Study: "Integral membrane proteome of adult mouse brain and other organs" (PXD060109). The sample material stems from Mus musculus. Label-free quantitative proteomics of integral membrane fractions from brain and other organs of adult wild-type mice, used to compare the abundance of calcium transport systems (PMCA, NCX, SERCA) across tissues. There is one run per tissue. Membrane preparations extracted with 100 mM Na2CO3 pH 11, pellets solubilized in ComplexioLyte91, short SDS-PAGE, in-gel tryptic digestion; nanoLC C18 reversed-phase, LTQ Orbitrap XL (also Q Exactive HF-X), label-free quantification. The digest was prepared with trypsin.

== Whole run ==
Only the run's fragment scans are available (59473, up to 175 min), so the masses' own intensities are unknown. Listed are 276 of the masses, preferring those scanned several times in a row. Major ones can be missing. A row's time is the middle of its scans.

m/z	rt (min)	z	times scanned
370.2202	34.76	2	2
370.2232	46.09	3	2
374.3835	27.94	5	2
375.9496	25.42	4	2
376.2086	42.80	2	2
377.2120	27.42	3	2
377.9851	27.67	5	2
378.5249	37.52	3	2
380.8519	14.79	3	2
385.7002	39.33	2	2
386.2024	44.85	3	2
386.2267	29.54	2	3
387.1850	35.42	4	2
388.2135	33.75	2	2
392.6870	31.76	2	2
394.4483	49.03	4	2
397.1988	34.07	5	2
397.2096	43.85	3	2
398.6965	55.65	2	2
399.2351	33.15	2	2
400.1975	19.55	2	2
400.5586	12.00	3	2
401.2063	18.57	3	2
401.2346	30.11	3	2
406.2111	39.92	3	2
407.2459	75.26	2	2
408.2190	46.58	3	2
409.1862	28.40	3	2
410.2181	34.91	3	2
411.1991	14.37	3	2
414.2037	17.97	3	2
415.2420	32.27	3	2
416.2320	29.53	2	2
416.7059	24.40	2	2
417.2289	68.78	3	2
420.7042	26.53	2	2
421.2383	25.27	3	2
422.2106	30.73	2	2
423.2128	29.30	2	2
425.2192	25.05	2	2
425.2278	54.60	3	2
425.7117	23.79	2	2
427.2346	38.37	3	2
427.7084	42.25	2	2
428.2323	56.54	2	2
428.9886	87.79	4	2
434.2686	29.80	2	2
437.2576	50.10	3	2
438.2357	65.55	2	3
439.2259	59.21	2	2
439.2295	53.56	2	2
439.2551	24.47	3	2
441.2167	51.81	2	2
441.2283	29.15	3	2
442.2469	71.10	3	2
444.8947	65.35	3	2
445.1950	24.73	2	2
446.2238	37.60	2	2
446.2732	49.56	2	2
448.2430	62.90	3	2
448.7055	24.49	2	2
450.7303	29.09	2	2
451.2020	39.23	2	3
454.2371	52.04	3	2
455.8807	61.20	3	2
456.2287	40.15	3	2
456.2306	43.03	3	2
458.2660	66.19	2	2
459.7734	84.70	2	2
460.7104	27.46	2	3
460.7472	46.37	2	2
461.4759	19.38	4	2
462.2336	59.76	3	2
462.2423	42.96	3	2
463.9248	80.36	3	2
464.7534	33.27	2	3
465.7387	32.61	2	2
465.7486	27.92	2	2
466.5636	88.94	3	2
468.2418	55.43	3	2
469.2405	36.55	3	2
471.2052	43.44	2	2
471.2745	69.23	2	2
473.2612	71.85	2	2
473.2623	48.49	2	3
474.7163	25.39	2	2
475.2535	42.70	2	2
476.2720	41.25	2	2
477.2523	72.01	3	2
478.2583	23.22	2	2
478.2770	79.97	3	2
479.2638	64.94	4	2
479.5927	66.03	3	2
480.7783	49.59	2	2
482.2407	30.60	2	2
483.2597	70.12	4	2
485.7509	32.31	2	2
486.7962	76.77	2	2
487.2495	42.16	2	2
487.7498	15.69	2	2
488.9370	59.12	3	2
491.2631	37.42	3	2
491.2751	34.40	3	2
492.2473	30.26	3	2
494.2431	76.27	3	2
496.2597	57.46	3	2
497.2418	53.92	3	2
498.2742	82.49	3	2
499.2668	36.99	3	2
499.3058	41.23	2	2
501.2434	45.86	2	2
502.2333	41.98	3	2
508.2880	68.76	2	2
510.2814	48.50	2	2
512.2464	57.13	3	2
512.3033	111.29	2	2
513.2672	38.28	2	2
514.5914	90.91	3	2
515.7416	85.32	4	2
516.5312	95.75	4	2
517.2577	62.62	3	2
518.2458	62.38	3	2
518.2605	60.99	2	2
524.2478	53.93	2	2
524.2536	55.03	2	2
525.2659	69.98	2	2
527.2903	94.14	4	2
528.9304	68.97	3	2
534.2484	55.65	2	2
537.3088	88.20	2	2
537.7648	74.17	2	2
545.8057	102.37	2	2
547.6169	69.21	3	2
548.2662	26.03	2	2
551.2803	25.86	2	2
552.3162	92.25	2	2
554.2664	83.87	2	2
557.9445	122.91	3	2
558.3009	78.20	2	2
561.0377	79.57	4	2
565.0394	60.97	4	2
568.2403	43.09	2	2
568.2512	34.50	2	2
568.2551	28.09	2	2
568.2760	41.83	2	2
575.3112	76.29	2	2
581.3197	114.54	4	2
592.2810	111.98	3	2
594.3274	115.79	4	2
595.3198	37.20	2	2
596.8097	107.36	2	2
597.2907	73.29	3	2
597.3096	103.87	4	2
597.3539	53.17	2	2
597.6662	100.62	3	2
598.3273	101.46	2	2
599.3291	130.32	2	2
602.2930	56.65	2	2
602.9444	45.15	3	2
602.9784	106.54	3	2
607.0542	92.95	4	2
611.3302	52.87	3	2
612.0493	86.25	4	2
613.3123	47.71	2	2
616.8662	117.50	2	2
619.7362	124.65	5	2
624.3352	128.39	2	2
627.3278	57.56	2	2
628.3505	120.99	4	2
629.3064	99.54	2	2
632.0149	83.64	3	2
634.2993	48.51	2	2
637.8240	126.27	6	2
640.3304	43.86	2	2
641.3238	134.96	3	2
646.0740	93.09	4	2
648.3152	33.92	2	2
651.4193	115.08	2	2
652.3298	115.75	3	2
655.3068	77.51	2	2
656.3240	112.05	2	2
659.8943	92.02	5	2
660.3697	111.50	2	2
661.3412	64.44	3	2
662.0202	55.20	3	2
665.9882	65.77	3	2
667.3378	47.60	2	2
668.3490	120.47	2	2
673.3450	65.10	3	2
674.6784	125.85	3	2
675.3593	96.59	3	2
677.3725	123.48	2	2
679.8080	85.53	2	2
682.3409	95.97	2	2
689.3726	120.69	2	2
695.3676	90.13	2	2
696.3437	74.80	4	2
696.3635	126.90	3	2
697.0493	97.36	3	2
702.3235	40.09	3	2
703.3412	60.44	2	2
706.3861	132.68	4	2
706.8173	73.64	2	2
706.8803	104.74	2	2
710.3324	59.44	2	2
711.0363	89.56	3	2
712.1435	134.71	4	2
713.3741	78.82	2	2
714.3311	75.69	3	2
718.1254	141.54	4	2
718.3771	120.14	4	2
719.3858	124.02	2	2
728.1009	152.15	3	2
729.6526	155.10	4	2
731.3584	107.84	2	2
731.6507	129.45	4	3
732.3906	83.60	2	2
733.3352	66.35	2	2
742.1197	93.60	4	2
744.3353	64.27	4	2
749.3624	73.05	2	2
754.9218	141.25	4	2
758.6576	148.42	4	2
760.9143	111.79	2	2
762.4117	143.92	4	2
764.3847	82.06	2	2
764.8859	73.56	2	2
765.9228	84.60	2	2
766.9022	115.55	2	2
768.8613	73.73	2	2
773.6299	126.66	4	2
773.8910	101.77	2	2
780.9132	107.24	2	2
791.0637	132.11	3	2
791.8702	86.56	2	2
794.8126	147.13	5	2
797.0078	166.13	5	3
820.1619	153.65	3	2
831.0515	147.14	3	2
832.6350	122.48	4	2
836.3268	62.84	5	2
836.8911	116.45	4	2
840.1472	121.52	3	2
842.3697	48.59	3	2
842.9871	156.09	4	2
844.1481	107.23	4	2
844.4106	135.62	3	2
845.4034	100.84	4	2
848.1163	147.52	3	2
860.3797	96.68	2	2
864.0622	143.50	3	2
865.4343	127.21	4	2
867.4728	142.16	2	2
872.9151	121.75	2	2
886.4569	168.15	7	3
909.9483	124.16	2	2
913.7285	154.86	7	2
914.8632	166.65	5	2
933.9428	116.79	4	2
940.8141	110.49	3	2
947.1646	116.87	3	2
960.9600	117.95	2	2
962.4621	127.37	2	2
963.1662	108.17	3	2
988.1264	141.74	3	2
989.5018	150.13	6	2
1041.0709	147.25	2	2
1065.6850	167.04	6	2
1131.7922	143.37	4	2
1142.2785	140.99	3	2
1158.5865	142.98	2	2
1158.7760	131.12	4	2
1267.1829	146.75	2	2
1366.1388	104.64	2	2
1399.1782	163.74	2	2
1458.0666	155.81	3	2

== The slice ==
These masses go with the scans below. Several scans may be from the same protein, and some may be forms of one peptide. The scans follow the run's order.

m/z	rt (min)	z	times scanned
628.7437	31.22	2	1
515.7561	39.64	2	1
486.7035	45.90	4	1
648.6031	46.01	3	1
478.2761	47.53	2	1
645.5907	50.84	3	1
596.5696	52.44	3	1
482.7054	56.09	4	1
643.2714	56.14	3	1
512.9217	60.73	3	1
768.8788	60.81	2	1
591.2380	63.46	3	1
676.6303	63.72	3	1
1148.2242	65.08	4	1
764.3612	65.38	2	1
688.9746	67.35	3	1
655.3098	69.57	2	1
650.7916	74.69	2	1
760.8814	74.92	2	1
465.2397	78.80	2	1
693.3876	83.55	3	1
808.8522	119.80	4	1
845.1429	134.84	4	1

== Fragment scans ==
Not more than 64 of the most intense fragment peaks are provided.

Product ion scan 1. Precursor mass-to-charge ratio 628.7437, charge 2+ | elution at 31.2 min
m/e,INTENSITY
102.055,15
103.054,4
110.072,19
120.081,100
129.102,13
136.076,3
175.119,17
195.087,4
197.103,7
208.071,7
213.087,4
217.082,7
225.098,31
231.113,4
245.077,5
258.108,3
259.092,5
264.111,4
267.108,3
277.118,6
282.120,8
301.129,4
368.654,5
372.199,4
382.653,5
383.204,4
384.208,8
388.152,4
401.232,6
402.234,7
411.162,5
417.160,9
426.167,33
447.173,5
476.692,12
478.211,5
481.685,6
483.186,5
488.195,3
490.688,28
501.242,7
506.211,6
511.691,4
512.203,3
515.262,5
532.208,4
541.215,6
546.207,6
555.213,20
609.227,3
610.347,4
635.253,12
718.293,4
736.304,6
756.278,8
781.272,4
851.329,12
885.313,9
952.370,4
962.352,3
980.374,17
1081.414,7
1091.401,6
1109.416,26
Candidate peptides: none found

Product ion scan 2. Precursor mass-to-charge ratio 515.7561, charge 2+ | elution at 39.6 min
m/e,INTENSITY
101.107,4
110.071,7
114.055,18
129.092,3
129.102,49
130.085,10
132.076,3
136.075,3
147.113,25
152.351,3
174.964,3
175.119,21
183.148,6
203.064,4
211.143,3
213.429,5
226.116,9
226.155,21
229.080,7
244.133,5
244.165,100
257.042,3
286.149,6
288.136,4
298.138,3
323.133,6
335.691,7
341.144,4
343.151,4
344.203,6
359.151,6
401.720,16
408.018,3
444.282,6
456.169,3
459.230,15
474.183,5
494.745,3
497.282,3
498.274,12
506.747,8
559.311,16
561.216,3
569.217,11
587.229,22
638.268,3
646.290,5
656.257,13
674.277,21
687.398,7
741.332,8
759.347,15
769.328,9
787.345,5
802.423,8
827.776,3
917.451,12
Candidate peptides:
#1 [Acetyl]-ADDKDSLPK 0.99
Fragment ions: 101.11: immonium K, 114.06: b1, 129.10: y1-H2O, 130.09: y1-NH3, 147.11: y1, 183.15: int LP-CO, 203.06: int DS, 211.14: int LP, 226.16: y2-H2O, 229.08: b2, 244.17: y2, 335.69: y6-NH3 2+, 344.20: y6 2+, 401.72: y7 2+, 444.28: y4, 459.23: y8 2+, 474.18: int DDKD, 506.75: p-H2O 2+, 559.31: y5, 569.22: b5-H2O, 587.23: b5, 656.26: b6-H2O, 687.40: y6, 759.35: a7, 769.33: b7-H2O, 787.35: b7, 802.42: y7, 917.45: y8

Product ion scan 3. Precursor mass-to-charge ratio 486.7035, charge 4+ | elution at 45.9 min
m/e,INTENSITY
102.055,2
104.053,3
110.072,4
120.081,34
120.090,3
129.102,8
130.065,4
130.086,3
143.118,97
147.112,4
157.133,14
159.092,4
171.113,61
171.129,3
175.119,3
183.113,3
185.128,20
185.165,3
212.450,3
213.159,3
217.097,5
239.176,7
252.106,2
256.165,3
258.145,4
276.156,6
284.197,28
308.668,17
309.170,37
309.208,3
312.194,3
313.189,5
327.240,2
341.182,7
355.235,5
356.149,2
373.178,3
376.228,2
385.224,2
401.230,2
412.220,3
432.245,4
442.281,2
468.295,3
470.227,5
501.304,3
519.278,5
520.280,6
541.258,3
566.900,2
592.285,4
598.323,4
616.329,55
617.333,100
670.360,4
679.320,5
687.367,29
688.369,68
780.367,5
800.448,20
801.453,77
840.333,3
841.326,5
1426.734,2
Candidate peptides:
#1 FNWNHC[Carbamidomethyl]GTM[Oxidation]TSEC[Carbamidomethyl]KR 0.90
Fragment ions: 102.06: immonium E, 104.05: immonium M, 110.07: immonium H, 120.08: immonium F, 159.09: immonium W, 175.12: y1, 592.29: y4, 679.32: y5, 780.37: y6, 841.33: b6-H2O

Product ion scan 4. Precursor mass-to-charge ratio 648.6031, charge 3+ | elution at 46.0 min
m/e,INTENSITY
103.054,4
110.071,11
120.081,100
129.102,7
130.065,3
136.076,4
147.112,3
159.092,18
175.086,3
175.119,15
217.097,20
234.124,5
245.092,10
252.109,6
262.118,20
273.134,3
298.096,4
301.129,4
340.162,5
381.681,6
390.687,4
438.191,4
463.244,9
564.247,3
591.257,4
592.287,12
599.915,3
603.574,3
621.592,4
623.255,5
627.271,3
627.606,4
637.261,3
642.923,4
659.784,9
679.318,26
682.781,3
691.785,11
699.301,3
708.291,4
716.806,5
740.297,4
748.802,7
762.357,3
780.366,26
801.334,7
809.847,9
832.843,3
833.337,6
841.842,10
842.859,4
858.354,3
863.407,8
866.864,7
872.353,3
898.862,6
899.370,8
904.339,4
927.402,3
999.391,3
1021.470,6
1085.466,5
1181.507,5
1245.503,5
Same neutral mass as scan 3, in a different charge state and at about the same time. The peaks in common include scan 3's y1, y4, y5 and y6.
Candidate peptides:
#1 FNWNHC[Carbamidomethyl]GTM[Oxidation]TSEC[Carbamidomethyl]KR 0.99
Fragment ions: 110.07: immonium H, 120.08: immonium F, 159.09: immonium W, 175.12: y1, 234.12: a2, 245.09: b2-NH3, 252.11: int NH, 262.12: b2, 273.13: int NW-CO, 298.10: int HC[Carbamidomethyl], 301.13: int NW, 340.16: y5 2+, 381.68: y6-H2O 2+, 390.69: y6 2+, 438.19: int WNH, 463.24: y3, 591.26: y10-CH4SO 2+, 592.29: y4, 623.26: y10 2+, 627.27: p-CH4SO 3+, 627.61: p-CH4SO 3+ 13C, 642.92: p-NH3 3+, 659.78: y11-CH4SO 2+, 679.32: y5, 682.78: y11-H2O 2+, 691.79: y11 2+, 699.30: b5, 716.81: y12-CH4SO 2+, 740.30: y12-NH3 2+, 748.80: y12 2+, 762.36: y6-H2O, 780.37: y6, 809.85: y13-CH4SO 2+, 832.84: y13-H2O 2+, 833.34: y13-NH3 2+, 841.84: y13 2+, 863.41: y7-CH4SO, 866.86: y14-CH4SO 2+, 898.86: y14 2+, 899.37: y14 2+ 13C, 927.40: y7, 999.39: b8-H2O, 1021.47: y9-CH4SO, 1085.47: y9, 1181.51: y10-CH4SO, 1245.50: y10

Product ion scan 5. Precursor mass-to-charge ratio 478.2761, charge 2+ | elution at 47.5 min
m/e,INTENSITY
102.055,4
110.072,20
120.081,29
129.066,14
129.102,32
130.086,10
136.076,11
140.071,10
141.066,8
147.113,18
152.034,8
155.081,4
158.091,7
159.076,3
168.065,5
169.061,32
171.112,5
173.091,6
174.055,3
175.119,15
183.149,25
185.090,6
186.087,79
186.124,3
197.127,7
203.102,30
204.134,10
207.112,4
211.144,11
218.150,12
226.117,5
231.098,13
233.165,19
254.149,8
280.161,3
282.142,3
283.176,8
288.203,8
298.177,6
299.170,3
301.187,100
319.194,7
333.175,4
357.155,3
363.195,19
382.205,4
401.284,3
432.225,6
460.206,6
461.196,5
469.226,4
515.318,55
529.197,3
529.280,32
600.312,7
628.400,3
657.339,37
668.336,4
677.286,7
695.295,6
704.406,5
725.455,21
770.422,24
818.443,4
Candidate peptides:
#1 TEPIPVTAK 0.99
Fragment ions: 102.06: immonium E, 129.10: y1-H2O, 130.09: y1-NH3, 147.11: y1, 203.10: a2, 218.15: y2, 231.10: b2, 298.18: int PVT, 301.19: y3-H2O, 319.19: y3, 515.32: y5, 628.40: y6, 725.46: y7
Further peaks fit a co-eluting peptide: GQIGAPMPGK (2+, m/z 478.25): 186.09: b2, 204.13: y2, 299.17: b3, 432.23: y4, 529.28: y5, 657.34: y7, 770.42: y8

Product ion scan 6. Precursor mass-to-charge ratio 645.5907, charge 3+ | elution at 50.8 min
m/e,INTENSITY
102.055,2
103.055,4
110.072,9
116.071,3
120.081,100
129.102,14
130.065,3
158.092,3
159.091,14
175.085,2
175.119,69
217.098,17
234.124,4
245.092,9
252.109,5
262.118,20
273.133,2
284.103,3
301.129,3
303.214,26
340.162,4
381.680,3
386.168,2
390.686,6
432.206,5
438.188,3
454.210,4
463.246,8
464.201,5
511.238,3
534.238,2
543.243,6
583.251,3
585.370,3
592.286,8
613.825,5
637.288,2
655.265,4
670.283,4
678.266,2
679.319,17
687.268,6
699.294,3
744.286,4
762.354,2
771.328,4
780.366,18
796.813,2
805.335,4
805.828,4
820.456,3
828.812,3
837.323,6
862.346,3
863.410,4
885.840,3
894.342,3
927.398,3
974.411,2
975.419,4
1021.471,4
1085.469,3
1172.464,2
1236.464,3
Relative to scan 3, the neutral mass is about 9.03 Da lighter. Shared peaks include that scan's y1, y4, y5 and y6.
Candidate peptides:
#1 FNWNHC[Trioxidation]GTM[Oxidation]TSEC[Carbamidomethyl]KR 0.90
Fragment ions: 102.06: immonium E, 110.07: immonium H, 120.08: immonium F, 158.09: y1-NH3, 159.09: immonium W, 175.12: y1, 234.12: a2, 245.09: b2-NH3, 252.11: int NH, 262.12: b2, 273.13: int NW-CO, 301.13: int NW, 303.21: y2, 340.16: y5 2+, 381.68: y6-H2O 2+, 390.69: y6 2+, 432.21: y7-CH4SO 2+, 438.19: int WNH, 463.25: y3, 464.20: y7 2+, 511.24: y9-CH4SO 2+, 534.24: y9-H2O 2+, 543.24: y9 2+, 592.29: y4, 655.27: y11-CH4SO 2+, 678.27: y11-H2O 2+, 679.32: y5, 687.27: y11 2+, 699.29: b5, 744.29: y12 2+, 762.35: y6-H2O, 780.37: y6, 828.81: y13-NH3 2+, 837.32: y13 2+, 862.35: y14-CH4SO 2+, 885.84: y14-NH3 2+, 894.34: y14 2+, 927.40: y7, 1021.47: y9-CH4SO, 1085.47: y9, 1172.46: y10-CH4SO, 1236.46: y10

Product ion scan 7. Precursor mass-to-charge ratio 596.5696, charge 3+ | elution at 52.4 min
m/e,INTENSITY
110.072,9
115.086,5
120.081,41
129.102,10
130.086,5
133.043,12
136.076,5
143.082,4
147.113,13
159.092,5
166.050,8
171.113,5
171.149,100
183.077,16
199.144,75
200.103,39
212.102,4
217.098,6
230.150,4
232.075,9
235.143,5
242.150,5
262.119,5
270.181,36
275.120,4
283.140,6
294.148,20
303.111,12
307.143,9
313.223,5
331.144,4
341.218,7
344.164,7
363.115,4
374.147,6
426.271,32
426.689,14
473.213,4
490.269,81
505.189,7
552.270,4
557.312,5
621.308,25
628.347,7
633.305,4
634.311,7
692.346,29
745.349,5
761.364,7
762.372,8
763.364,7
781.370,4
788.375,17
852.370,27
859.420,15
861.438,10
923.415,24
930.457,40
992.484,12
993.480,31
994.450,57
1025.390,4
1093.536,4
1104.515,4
Candidate peptides:
#1 FNWNHC[Carbamidomethyl]GTM[Oxidation]TSEC[Carbamidomethyl]K 0.60
#2 other 0.40
Fragment ions: 110.07: immonium H, 120.08: immonium F, 129.10: y1-H2O, 130.09: y1-NH3, 133.04: immonium C(cam), 147.11: y1, 159.09: immonium W, 262.12: b2, 307.14: y2
Further peaks fit a co-eluting peptide: VVAAC[Carbamidomethyl]AMPVM[Oxidation]K (2+, m/z 596.80): 199.14: b2, 270.18: b3, 294.15: y2, 341.22: b4, 490.27: y4, 621.31: y5, 692.35: y6, 923.42: y8, 994.45: y9

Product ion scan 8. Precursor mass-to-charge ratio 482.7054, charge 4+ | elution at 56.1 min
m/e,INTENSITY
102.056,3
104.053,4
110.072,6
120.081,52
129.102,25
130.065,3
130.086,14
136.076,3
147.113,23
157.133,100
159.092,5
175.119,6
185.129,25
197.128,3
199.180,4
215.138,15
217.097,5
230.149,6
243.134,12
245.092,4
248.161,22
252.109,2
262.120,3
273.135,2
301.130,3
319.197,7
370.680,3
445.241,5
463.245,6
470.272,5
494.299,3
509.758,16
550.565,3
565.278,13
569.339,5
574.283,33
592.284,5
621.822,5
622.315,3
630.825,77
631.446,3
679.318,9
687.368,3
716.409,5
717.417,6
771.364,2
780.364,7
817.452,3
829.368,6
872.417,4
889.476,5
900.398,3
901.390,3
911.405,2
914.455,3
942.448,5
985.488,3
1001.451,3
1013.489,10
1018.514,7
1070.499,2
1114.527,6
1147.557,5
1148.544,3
Relative to scan 3, this peptide measures about 15.99 Da lighter. The peaks in common include scan 3's y1, y4, y5 and y6.
Candidate peptides:
#1 FNWNHC[Carbamidomethyl]GTMTSEC[Carbamidomethyl]KR 0.99
Fragment ions: 102.06: immonium E, 104.05: immonium M, 110.07: immonium H, 120.08: immonium F, 159.09: immonium W, 175.12: y1, 245.09: b2-NH3, 262.12: b2, 463.25: y3, 574.28: y4-H2O, 592.28: y4, 679.32: y5, 780.36: y6, 911.41: y7
Further peaks fit a co-eluting peptide: AIIEEGDREIATK (3+, m/z 482.26): 147.11: y1, 185.13: b2, 248.16: y2, 319.20: y3, 889.48: y8, 1013.49: b9, 1018.51: y9, 1147.56: y10

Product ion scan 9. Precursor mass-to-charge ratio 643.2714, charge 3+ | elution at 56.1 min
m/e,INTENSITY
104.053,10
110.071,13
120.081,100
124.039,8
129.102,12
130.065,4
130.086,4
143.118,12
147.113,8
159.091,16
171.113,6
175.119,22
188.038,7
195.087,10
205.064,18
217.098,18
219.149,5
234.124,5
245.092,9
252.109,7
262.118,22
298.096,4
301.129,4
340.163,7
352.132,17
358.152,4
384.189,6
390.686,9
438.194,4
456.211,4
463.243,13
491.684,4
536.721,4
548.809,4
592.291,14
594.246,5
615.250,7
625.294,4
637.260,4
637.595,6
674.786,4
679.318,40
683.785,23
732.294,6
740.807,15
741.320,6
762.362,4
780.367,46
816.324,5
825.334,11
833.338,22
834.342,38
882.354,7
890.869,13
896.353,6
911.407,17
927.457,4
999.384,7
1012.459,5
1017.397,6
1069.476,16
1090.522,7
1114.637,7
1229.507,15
The same neutral mass as scan 8, at another charge and at about the same time. Recurring here: that scan's b2, y1, y3, y4, y5, y6 and y7.
Candidate peptides:
#1 FNWNHC[Carbamidomethyl]GTMTSEC[Carbamidomethyl]KR 0.99
Fragment ions: 104.05: immonium M, 110.07: immonium H, 120.08: immonium F, 159.09: immonium W, 175.12: y1, 234.12: a2, 245.09: b2-NH3, 252.11: int NH, 262.12: b2, 298.10: int HC[Carbamidomethyl], 301.13: int NW, 340.16: y5 2+, 390.69: y6 2+, 456.21: y7 2+, 463.24: y3, 592.29: y4, 594.25: y14 3+, 637.60: p-NH3 3+, 674.79: y11-H2O 2+, 679.32: y5, 683.79: y11 2+, 732.29: y12-NH3 2+, 740.81: y12 2+, 762.36: y6-H2O, 780.37: y6, 825.33: y13-NH3 2+, 882.35: y14-NH3 2+, 890.87: y14 2+, 911.41: y7, 999.38: b8-H2O, 1012.46: y8, 1017.40: b8, 1069.48: y9, 1229.51: y10

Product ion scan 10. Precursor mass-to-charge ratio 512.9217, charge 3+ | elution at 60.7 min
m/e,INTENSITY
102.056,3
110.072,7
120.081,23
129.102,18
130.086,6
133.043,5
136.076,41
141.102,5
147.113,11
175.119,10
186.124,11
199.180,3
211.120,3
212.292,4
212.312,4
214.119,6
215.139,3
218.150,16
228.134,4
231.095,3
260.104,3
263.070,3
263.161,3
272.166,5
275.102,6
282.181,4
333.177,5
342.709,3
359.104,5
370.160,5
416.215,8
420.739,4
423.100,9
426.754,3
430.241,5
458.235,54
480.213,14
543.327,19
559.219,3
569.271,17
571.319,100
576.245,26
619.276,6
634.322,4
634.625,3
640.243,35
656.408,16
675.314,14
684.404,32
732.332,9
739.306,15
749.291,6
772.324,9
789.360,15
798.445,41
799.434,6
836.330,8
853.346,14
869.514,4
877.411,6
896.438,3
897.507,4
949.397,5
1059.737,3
Candidate peptides:
#1 ARTELLNVC[Carbamidomethyl]M[Oxidation]DAK 0.99
Fragment ions: 102.06: immonium E, 129.10: y1-H2O, 130.09: y1-NH3, 133.04: immonium C(cam), 147.11: y1, 186.12: int NV-CO, 211.12: b2-NH3, 214.12: int NV, 218.15: y2, 228.13: int LN, 260.10: int VC[Carbamidomethyl], 263.07: int M[Oxidation]D, 333.18: y3, 342.71: b6 2+, 370.16: y6 2+, 416.22: y4-CH4SO, 423.10: int C[Carbamidomethyl]M[Oxidation]D, 430.24: a4, 458.24: b4, 480.21: y4, 543.33: a5, 571.32: b5, 576.25: y5-CH4SO, 640.24: y5, 656.41: a6, 675.31: y6-CH4SO, 684.40: b6, 739.31: y6, 789.36: y7-CH4SO, 798.45: b7, 836.33: y7-NH3, 853.35: y7, 869.51: a8, 897.51: b8

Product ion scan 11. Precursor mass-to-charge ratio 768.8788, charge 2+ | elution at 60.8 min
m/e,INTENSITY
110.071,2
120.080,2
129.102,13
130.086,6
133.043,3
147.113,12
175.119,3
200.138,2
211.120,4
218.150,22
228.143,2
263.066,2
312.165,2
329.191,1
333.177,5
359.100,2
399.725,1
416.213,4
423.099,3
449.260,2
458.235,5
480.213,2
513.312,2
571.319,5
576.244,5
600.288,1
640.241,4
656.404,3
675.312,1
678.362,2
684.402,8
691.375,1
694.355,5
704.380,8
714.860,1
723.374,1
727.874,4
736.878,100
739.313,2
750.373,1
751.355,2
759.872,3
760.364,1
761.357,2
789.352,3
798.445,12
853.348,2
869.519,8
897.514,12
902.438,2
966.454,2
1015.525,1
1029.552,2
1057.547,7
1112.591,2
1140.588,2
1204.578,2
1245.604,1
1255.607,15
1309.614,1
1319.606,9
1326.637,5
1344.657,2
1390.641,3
The same neutral mass as scan 10, in a different charge state and at about the same time. Recurring here: that scan's b8, y1, y2, y3, y4, y5, y6 and y7.
Candidate peptides:
#1 ARTELLNVC[Carbamidomethyl]M[Oxidation]DAK 0.99
Fragment ions: 129.10: y1-H2O, 130.09: y1-NH3, 133.04: immonium C(cam), 147.11: y1, 200.14: y2-H2O, 211.12: b2-NH3, 218.15: y2, 228.14: b2, 312.17: b3-NH3, 329.19: b3, 333.18: y3, 399.73: b7 2+, 416.21: y4-CH4SO, 423.10: int C[Carbamidomethyl]M[Oxidation]D, 449.26: b8 2+, 458.24: b4, 480.21: y4, 571.32: b5, 576.24: y5-CH4SO, 640.24: y5, 656.40: a6, 675.31: y6-CH4SO, 684.40: b6, 736.88: p-CH4SO 2+, 739.31: y6, 759.87: p-H2O 2+, 760.36: p-NH3 2+, 789.35: y7-CH4SO, 798.45: b7, 853.35: y7, 869.52: a8, 897.51: b8, 902.44: y8-CH4SO, 1015.53: y9-CH4SO, 1029.55: a9, 1057.55: b9, 1140.59: b10-CH4SO, 1204.58: b10, 1245.60: y11-CH4SO, 1255.61: b11-CH4SO, 1309.61: y11, 1319.61: b11, 1326.64: b12-CH4SO, 1390.64: b12

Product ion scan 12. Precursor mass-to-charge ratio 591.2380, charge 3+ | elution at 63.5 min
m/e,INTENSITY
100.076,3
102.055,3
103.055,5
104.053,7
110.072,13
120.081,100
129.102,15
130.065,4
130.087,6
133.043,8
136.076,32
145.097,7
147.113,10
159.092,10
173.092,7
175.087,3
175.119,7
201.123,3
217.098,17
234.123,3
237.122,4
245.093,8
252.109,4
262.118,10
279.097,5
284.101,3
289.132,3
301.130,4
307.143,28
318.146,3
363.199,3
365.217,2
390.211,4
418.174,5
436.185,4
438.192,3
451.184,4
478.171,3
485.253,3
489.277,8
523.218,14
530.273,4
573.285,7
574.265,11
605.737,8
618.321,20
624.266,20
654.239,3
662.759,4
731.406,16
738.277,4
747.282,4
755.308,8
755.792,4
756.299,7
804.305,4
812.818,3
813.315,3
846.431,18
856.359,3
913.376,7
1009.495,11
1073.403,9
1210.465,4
Relative to scan 9, this peptide measures about 156.10 Da lighter. Recurring here: that scan's b2. Moved by the same mass: scan 9's y3 to 307.14 (y2 here), y4 to 436.19 (y3 here), y5 to 523.22 (y4 here), y6 to 624.27 (y5 here), y7 to 755.31 (y6 here).
Candidate peptides:
#1 FNWNHC[Carbamidomethyl]GTMTSEC[Carbamidomethyl]K 0.99
Fragment ions: 102.06: immonium E, 104.05: immonium M, 110.07: immonium H, 120.08: immonium F, 129.10: y1-H2O, 130.09: y1-NH3, 133.04: immonium C(cam), 147.11: y1, 159.09: immonium W, 234.12: a2, 245.09: b2-NH3, 252.11: int NH, 262.12: b2, 289.13: y2-H2O, 301.13: int NW, 307.14: y2, 418.17: y3-H2O, 436.19: y3, 523.22: y4, 605.74: y10 2+, 624.27: y5, 654.24: y11-NH3 2+, 662.76: y11 2+, 738.28: y6-NH3, 747.28: y12-NH3 2+, 755.31: y6, 755.79: y12 2+, 756.30: y12 2+ 13C, 812.82: y13 2+, 813.32: y13 2+ 13C, 856.36: y7, 913.38: y8, 1073.40: y9, 1210.47: y10

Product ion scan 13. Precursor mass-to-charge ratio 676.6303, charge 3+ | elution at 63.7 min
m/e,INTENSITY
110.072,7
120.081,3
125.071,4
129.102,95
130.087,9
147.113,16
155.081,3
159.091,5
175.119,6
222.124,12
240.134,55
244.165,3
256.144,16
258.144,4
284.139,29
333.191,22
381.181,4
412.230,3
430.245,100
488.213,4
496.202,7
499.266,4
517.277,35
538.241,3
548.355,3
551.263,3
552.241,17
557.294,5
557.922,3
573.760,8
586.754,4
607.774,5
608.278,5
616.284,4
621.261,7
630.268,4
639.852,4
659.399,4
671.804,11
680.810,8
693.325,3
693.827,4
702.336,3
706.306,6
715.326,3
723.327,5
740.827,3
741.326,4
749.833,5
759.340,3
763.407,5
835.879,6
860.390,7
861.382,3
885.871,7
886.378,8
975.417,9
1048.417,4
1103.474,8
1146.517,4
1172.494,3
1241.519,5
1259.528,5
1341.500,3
Candidate peptides:
#1 EKPGPEDNLHDQC[Trioxidation]SPWK 0.40
#2 other 0.60
Fragment ions: 110.07: immonium H, 129.10: y1-H2O, 130.09: y1-NH3, 147.11: y1, 155.08: int PG, 159.09: immonium W, 240.13: b2-H2O, 256.14: int PW-CO, 258.14: b2, 284.14: int PW, 333.19: y2, 412.23: y3-H2O, 430.25: y3, 496.20: int PGPED, 499.27: y4-H2O, 517.28: y4, 607.77: b11-H2O 2+, 608.28: b11-H2O 2+ 13C, 671.80: b12-H2O 2+, 680.81: b12 2+, 885.87: y15 2+, 886.38: y15 2+ 13C, 1048.42: y8

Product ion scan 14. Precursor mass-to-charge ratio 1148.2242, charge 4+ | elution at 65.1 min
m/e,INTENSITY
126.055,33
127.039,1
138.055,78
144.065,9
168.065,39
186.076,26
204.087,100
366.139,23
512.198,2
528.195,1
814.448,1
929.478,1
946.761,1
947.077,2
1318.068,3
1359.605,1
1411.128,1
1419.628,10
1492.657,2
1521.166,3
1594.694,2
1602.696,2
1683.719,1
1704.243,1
Candidate peptides: unknown

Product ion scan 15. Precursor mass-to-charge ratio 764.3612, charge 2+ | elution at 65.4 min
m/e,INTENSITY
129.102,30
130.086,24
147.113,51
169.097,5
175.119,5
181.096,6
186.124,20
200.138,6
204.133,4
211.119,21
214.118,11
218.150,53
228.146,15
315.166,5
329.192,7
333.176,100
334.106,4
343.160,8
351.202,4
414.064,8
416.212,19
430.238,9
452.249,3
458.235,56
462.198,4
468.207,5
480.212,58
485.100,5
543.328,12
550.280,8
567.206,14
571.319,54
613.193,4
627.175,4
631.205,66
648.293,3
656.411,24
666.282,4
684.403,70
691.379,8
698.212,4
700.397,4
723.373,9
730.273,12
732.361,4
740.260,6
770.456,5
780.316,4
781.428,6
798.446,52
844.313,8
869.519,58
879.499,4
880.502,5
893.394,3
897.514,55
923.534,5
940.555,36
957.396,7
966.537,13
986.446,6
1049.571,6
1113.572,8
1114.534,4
Compared with scan 11, the neutral mass is about 9.04 Da lighter. The peaks in common include scan 11's b5, b6, b7, b8, y1, y2, y3 and y4. Shifted by that mass: that scan's y5 to 631.21, y6 to 730.27, y7 to 844.31.
Candidate peptides:
#1 ARTELLNVC[Trioxidation]M[Oxidation]DAK 0.90
Fragment ions: 129.10: y1-H2O, 130.09: y1-NH3, 147.11: y1, 186.12: int NV-CO, 200.14: y2-H2O, 211.12: b2-NH3, 214.12: int NV, 218.15: y2, 228.15: b2, 315.17: y3-H2O, 329.19: b3, 333.18: y3, 334.11: int M[Oxidation]DA, 414.06: int C[Trioxidation]M[Oxidation]D, 416.21: y4-CH4SO, 430.24: a4, 458.24: b4, 462.20: y4-H2O, 480.21: y4, 485.10: int C[Trioxidation]M[Oxidation]DA, 543.33: a5, 567.21: y5-CH4SO, 571.32: b5, 613.19: y5-H2O, 631.21: y5, 656.41: a6, 684.40: b6, 730.27: y6, 732.36: p-CH4SO 2+, 780.32: y7-CH4SO, 798.45: b7, 844.31: y7, 869.52: a8, 879.50: b8-H2O, 897.51: b8, 957.40: y8

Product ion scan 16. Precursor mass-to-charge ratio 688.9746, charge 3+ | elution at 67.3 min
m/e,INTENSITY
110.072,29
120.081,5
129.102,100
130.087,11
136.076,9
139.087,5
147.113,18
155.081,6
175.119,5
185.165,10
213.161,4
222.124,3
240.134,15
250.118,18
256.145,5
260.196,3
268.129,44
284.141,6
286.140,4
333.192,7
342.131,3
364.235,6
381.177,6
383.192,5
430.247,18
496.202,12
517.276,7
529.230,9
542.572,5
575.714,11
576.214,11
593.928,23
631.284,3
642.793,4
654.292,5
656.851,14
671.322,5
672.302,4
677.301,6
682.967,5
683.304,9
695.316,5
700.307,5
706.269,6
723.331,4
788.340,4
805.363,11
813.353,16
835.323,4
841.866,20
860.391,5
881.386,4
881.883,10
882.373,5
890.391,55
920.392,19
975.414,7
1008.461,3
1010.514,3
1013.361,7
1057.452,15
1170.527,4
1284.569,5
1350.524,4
Candidate peptides:
#1 [Formyl]-EKPGPEDNLHDQC[Carbamidomethyl]SPWK 0.80
#2 EK[Formyl]PGPEDNLHDQC[Carbamidomethyl]SPWK 0.10
Same sequence; the site is what is uncertain.
Fragment ions, taking the likeliest candidate: 110.07: immonium H, 129.10: y1-H2O, 130.09: y1-NH3, 147.11: y1, 155.08: int PG, 256.15: int PW-CO, 268.13: b2-H2O, 284.14: int PW, 286.14: b2, 333.19: y2, 342.13: int PED, 381.18: int PGPE, 383.19: b3, 430.25: y3, 496.20: int PGPED, 517.28: y4, 529.23: y8 2+, 593.93: y15 3+, 642.79: y10 2+, 677.30: y5, 682.97: p-H2O 3+, 683.30: p-NH3 3+, 700.31: y11 2+, 788.34: y6-NH3, 805.36: y6, 813.35: y13 2+, 841.87: y14 2+, 881.39: y15-H2O 2+, 881.88: y15-NH3 2+, 890.39: y15 2+, 920.39: y7, 1008.46: b9, 1057.45: y8, 1170.53: y9, 1284.57: y10

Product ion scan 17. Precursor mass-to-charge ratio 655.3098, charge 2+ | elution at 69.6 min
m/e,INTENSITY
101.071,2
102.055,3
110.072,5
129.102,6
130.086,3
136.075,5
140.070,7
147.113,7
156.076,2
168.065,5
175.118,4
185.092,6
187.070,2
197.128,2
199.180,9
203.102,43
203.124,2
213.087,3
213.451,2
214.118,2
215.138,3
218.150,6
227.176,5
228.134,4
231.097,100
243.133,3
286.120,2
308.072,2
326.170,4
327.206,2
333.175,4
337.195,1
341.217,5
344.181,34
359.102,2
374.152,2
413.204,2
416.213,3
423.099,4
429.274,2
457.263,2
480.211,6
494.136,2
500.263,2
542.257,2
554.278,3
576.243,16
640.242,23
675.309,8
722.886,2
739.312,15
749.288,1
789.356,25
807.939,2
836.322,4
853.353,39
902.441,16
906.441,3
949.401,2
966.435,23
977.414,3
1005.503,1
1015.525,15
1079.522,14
Against scan 11, this peptide measures about 227.14 Da lighter. Shared peaks include scan 11's y1, y2, y3, y4, y5, y6 and y7. Moved by the same mass: scan 11's b4 to 231.10 (b2 here), b5 to 344.18 (b3 here), b6 to 457.26 (b4 here).
Candidate peptides:
#1 TELLNVC[Carbamidomethyl]M[Oxidation]DAK 0.99
Fragment ions: 102.06: immonium E, 129.10: y1-H2O, 130.09: y1-NH3, 147.11: y1, 187.07: int DA, 199.18: int LL-CO, 203.10: a2, 213.09: b2-H2O, 214.12: int NV, 215.14: int EL-CO, 218.15: y2, 227.18: int LL, 228.13: int LN, 231.10: b2, 243.13: int EL, 308.07: int C[Carbamidomethyl]M[Oxidation], 326.17: b3-H2O, 333.18: y3, 341.22: int LLN, 344.18: b3, 374.15: int NVC[Carbamidomethyl], 416.21: y4-CH4SO, 423.10: int C[Carbamidomethyl]M[Oxidation]D, 457.26: b4, 480.21: y4, 494.14: int C[Carbamidomethyl]M[Oxidation]DA, 554.28: b5-NH3, 576.24: y5-CH4SO, 640.24: y5, 675.31: y6-CH4SO, 739.31: y6, 789.36: y7-CH4SO, 836.32: y7-NH3, 853.35: y7, 902.44: y8-CH4SO, 966.44: y8, 1015.53: y9-CH4SO, 1079.52: y9

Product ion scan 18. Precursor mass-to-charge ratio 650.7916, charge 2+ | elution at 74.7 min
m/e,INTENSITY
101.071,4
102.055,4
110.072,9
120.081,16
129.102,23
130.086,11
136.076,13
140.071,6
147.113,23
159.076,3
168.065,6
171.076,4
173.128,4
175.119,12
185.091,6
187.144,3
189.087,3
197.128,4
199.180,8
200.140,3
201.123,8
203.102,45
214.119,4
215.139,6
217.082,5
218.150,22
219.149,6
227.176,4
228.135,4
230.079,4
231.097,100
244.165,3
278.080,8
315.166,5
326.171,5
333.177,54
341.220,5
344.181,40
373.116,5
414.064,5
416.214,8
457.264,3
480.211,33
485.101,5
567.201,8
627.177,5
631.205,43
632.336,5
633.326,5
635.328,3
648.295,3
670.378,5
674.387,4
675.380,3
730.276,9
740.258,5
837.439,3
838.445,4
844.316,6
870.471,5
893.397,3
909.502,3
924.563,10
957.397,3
Relative to scan 17, this peptide measures about 9.04 Da lighter. Recurring here: that scan's b2, b3, b4, y1, y2, y3 and y4. Shifted by that mass: scan 17's y5 to 631.21, y6 to 730.28, y7 to 844.32, y8 to 957.40.
Candidate peptides:
#1 TELLNVC[Trioxidation]M[Oxidation]DAK 0.90
Fragment ions: 102.06: immonium E, 129.10: y1-H2O, 130.09: y1-NH3, 147.11: y1, 199.18: int LL-CO, 200.14: y2-H2O, 201.12: y2-NH3, 203.10: a2, 214.12: int NV, 218.15: y2, 227.18: int LL, 228.14: int LN, 231.10: b2, 315.17: y3-H2O, 326.17: b3-H2O, 333.18: y3, 341.22: int LLN, 344.18: b3, 414.06: int C[Trioxidation]M[Oxidation]D, 416.21: y4-CH4SO, 457.26: b4, 480.21: y4, 485.10: int C[Trioxidation]M[Oxidation]DA, 631.21: y5, 670.38: b6, 730.28: y6, 844.32: y7, 893.40: y8-CH4SO, 957.40: y8

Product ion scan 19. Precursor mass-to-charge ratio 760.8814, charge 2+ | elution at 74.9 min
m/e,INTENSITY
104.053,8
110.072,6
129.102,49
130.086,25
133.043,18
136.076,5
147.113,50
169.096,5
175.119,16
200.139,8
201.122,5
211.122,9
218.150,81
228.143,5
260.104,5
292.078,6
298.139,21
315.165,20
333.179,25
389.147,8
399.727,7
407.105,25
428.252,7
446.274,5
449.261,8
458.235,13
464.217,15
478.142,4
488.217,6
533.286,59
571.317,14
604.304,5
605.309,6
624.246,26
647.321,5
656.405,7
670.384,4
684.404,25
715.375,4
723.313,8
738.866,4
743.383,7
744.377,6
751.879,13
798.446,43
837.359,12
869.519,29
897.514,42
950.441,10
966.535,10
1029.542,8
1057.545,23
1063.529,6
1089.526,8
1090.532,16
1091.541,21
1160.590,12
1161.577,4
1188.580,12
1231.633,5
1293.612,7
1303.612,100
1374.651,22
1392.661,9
Relative to scan 11, this peptide measures about 15.99 Da lighter. Recurring here: scan 11's b7, b7 2+, b8, b8 2+, b9, y1, y2 and y3. Moved by the same mass: that scan's b10 to 1188.58, b11 to 1303.61, b12 to 1374.65, y4 to 464.22, y5 to 624.25.
Candidate peptides:
#1 ARTELLNVC[Carbamidomethyl]MDAK 0.99
Fragment ions: 104.05: immonium M, 129.10: y1-H2O, 130.09: y1-NH3, 133.04: immonium C(cam), 147.11: y1, 200.14: y2-H2O, 201.12: y2-NH3, 211.12: b2-NH3, 218.15: y2, 228.14: b2, 260.10: int VC[Carbamidomethyl], 292.08: int C[Carbamidomethyl]M, 315.17: y3-H2O, 333.18: y3, 399.73: b7 2+, 407.11: int C[Carbamidomethyl]MD, 449.26: b8 2+, 458.24: b4, 464.22: y4, 478.14: int C[Carbamidomethyl]MDA, 571.32: b5, 624.25: y5, 656.41: a6, 684.40: b6, 723.31: y6, 751.88: p-H2O 2+, 798.45: b7, 837.36: y7, 869.52: a8, 897.51: b8, 950.44: y8, 1057.55: b9, 1063.53: y9, 1160.59: a10, 1188.58: b10, 1293.61: y11, 1303.61: b11, 1374.65: b12

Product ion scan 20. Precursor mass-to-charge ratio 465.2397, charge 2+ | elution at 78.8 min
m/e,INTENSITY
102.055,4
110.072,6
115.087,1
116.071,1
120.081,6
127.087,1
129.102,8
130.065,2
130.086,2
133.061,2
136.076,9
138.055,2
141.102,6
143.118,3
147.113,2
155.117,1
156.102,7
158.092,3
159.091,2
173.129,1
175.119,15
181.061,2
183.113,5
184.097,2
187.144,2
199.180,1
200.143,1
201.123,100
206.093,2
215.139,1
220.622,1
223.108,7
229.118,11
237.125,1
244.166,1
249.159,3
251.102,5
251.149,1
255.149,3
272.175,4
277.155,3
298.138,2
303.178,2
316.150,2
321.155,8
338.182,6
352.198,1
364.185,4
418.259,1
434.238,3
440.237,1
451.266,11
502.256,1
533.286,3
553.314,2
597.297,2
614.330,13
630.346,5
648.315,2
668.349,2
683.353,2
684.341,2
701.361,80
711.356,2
Candidate peptides:
#1 DISYLYR 0.95
Fragment ions: 136.08: immonium Y, 158.09: y1-NH3, 175.12: y1, 201.12: a2, 223.11: int SY-CO, 229.12: b2, 249.16: int YL-CO, 251.10: int SY, 277.16: int YL, 298.14: b3-H2O, 316.15: b3, 321.16: y2-NH3, 338.18: y2, 364.19: int ISY, 434.24: y3-NH3, 451.27: y3, 597.30: y4-NH3, 614.33: y4, 683.35: y5-H2O, 684.34: y5-NH3, 701.36: y5

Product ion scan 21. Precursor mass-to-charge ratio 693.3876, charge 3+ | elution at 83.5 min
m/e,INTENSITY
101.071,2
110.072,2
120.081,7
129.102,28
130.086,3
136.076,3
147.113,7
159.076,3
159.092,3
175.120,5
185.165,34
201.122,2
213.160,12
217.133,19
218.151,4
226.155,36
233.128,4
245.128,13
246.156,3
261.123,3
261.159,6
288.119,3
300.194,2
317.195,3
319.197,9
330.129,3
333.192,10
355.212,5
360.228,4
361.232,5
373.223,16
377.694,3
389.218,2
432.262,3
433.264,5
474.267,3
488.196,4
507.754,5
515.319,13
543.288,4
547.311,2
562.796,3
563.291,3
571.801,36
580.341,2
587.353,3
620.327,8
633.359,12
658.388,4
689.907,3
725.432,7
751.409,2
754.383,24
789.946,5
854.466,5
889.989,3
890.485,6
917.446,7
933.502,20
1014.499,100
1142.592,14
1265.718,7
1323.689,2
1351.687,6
Relative to scan 5, the neutral mass is about 1122.60 Da heavier. Shared peaks include scan 5's y1, y2, y3 and y5.
Candidate peptides:
#1 VISAEEALPGRTEPIPVTAK 0.99
Fragment ions: 129.10: y1-H2O, 130.09: y1-NH3, 147.11: y1, 185.17: a2, 201.12: y2-NH3, 213.16: b2, 218.15: y2, 288.12: int SAE, 300.19: b3, 319.20: y3, 330.13: int AEE, 515.32: y5, 633.36: y12 2+, 689.91: y13 2+, 725.43: y14 2+, 789.95: y15 2+, 854.47: y16 2+, 889.99: y17 2+, 890.49: y17 2+ 13C, 933.50: y18 2+, 1265.72: y12

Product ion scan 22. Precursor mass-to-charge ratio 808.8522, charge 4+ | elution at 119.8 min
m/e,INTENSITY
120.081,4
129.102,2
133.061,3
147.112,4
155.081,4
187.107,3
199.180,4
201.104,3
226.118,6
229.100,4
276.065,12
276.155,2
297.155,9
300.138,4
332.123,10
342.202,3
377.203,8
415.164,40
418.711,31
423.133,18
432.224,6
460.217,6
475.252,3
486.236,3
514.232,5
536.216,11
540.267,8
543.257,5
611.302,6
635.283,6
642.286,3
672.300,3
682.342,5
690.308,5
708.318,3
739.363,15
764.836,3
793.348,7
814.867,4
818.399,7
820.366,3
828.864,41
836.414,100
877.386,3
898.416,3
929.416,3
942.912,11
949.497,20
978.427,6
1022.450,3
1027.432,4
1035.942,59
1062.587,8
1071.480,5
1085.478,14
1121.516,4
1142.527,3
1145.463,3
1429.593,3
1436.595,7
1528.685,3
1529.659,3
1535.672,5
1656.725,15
Candidate peptides:
#1 ILDVPLC[Carbamidomethyl]KEDC[Carbamidomethyl]QQWWEDC[Carbamidomethyl]QSSFTC[Carbamidomethyl]K 0.60
#2 other 0.40
Fragment ions: 120.08: immonium F, 129.10: y1-H2O, 147.11: y1, 199.18: a2, 342.20: b3, 642.29: y5
Further peaks fit a co-eluting peptide: DC[Carbamidomethyl]FIVYQGHHGDVGAPMADVILPGAAYTEK (4+, m/z 808.64): 276.07: b2, 276.16: y2, 377.20: y3, 423.13: b3, 536.22: b4, 540.27: y4, 611.30: y5, 635.28: b5, 682.34: y6, 739.36: y7, 836.41: y8, 949.50: y9, 1062.59: y10, 1429.59: b12, 1656.73: b15

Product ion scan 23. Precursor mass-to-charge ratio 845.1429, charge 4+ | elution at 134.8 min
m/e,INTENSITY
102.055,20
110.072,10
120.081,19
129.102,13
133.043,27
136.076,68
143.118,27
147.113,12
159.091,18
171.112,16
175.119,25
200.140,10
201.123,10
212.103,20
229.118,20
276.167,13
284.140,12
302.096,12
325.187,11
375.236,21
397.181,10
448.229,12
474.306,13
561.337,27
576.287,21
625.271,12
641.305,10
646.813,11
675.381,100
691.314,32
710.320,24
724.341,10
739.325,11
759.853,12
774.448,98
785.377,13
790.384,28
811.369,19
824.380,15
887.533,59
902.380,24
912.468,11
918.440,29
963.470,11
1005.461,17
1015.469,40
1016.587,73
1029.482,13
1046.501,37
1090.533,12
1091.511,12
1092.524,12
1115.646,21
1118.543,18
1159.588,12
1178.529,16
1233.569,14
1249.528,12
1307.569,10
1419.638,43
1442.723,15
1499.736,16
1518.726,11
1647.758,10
Candidate peptides:
#1 HFIQDTC[Carbamidomethyl]LYEC[Carbamidomethyl]SPNLGPWIQQVDQSWR 0.99
Fragment ions: 102.06: immonium E, 110.07: immonium H, 120.08: immonium F, 133.04: immonium C(cam), 136.08: immonium Y, 159.09: immonium W, 175.12: y1, 325.19: int PNL, 448.23: y3, 576.29: y4, 641.31: b5, 691.31: y5, 724.34: b6-H2O, 790.38: y6, 902.38: b7, 912.47: y15 2+, 918.44: y7, 1015.47: b8, 1029.48: y8-NH3, 1046.50: y8, 1091.51: y18-H2O 2+, 1159.59: y9, 1178.53: b9, 1307.57: b10, 1442.72: y11, 1499.74: y12

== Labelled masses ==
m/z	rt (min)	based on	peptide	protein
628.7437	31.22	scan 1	unknown	-
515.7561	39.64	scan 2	[Acetyl]-ADDKDSLPK	Predicted gene, 58354 (A0AAQ4VMW9)
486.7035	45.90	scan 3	FNWNHC[Carbamidomethyl]GTM[Oxidation]TSEC[Carbamidomethyl]KR	Folr1
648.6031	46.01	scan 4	FNWNHC[Carbamidomethyl]GTM[Oxidation]TSEC[Carbamidomethyl]KR	Folr1
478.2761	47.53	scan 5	TEPIPVTAK	Msra
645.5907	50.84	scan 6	FNWNHC[Trioxidation]GTM[Oxidation]TSEC[Carbamidomethyl]KR	Folr1
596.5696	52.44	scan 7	FNWNHC[Carbamidomethyl]GTM[Oxidation]TSEC[Carbamidomethyl]K (uncertain)	Folr1, if the peptide is right
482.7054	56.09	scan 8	FNWNHC[Carbamidomethyl]GTMTSEC[Carbamidomethyl]KR	Folr1
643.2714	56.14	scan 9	FNWNHC[Carbamidomethyl]GTMTSEC[Carbamidomethyl]KR	Folr1
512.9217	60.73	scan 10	ARTELLNVC[Carbamidomethyl]M[Oxidation]DAK	Folr1
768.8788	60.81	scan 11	ARTELLNVC[Carbamidomethyl]M[Oxidation]DAK	Folr1
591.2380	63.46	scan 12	FNWNHC[Carbamidomethyl]GTMTSEC[Carbamidomethyl]K	Folr1
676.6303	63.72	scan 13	EKPGPEDNLHDQC[Trioxidation]SPWK (only a guess)	Folr1, if the peptide is right
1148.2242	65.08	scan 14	unknown	-
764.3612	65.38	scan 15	ARTELLNVC[Trioxidation]M[Oxidation]DAK	Folr1
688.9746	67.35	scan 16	[Formyl]-EKPGPEDNLHDQC[Carbamidomethyl]SPWK (site uncertain)	Folr1
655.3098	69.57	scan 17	TELLNVC[Carbamidomethyl]M[Oxidation]DAK	Folr1
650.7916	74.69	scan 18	TELLNVC[Trioxidation]M[Oxidation]DAK	Folr1
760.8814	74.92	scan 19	ARTELLNVC[Carbamidomethyl]MDAK	Folr1
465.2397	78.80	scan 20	DISYLYR	Folr1
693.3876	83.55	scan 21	VISAEEALPGRTEPIPVTAK	Msra
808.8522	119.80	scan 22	ILDVPLC[Carbamidomethyl]KEDC[Carbamidomethyl]QQWWEDC[Carbamidomethyl]QSSFTC[Carbamidomethyl]K (uncertain)	Folr1, if the peptide is right
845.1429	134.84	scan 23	HFIQDTC[Carbamidomethyl]LYEC[Carbamidomethyl]SPNLGPWIQQVDQSWR	Folr1

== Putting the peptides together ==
- Scans 3, 4, 6, 8, 9, 10, 11, 12, 15, 16, 17, 18, 19, 20 and 23: 7 peptides of Folate receptor alpha (Folr1, P35846). These scans cover residues 27-39, 43-59 and 75-123 of its 255 residues. Scans 7, 13 and 22 may belong here too.
- Scans 5 and 21: 2 peptides of Mitochondrial peptide methionine sulfoxide reductase (Msra, Q9D6Y7). These scans cover residues 28-47 of its 233 residues.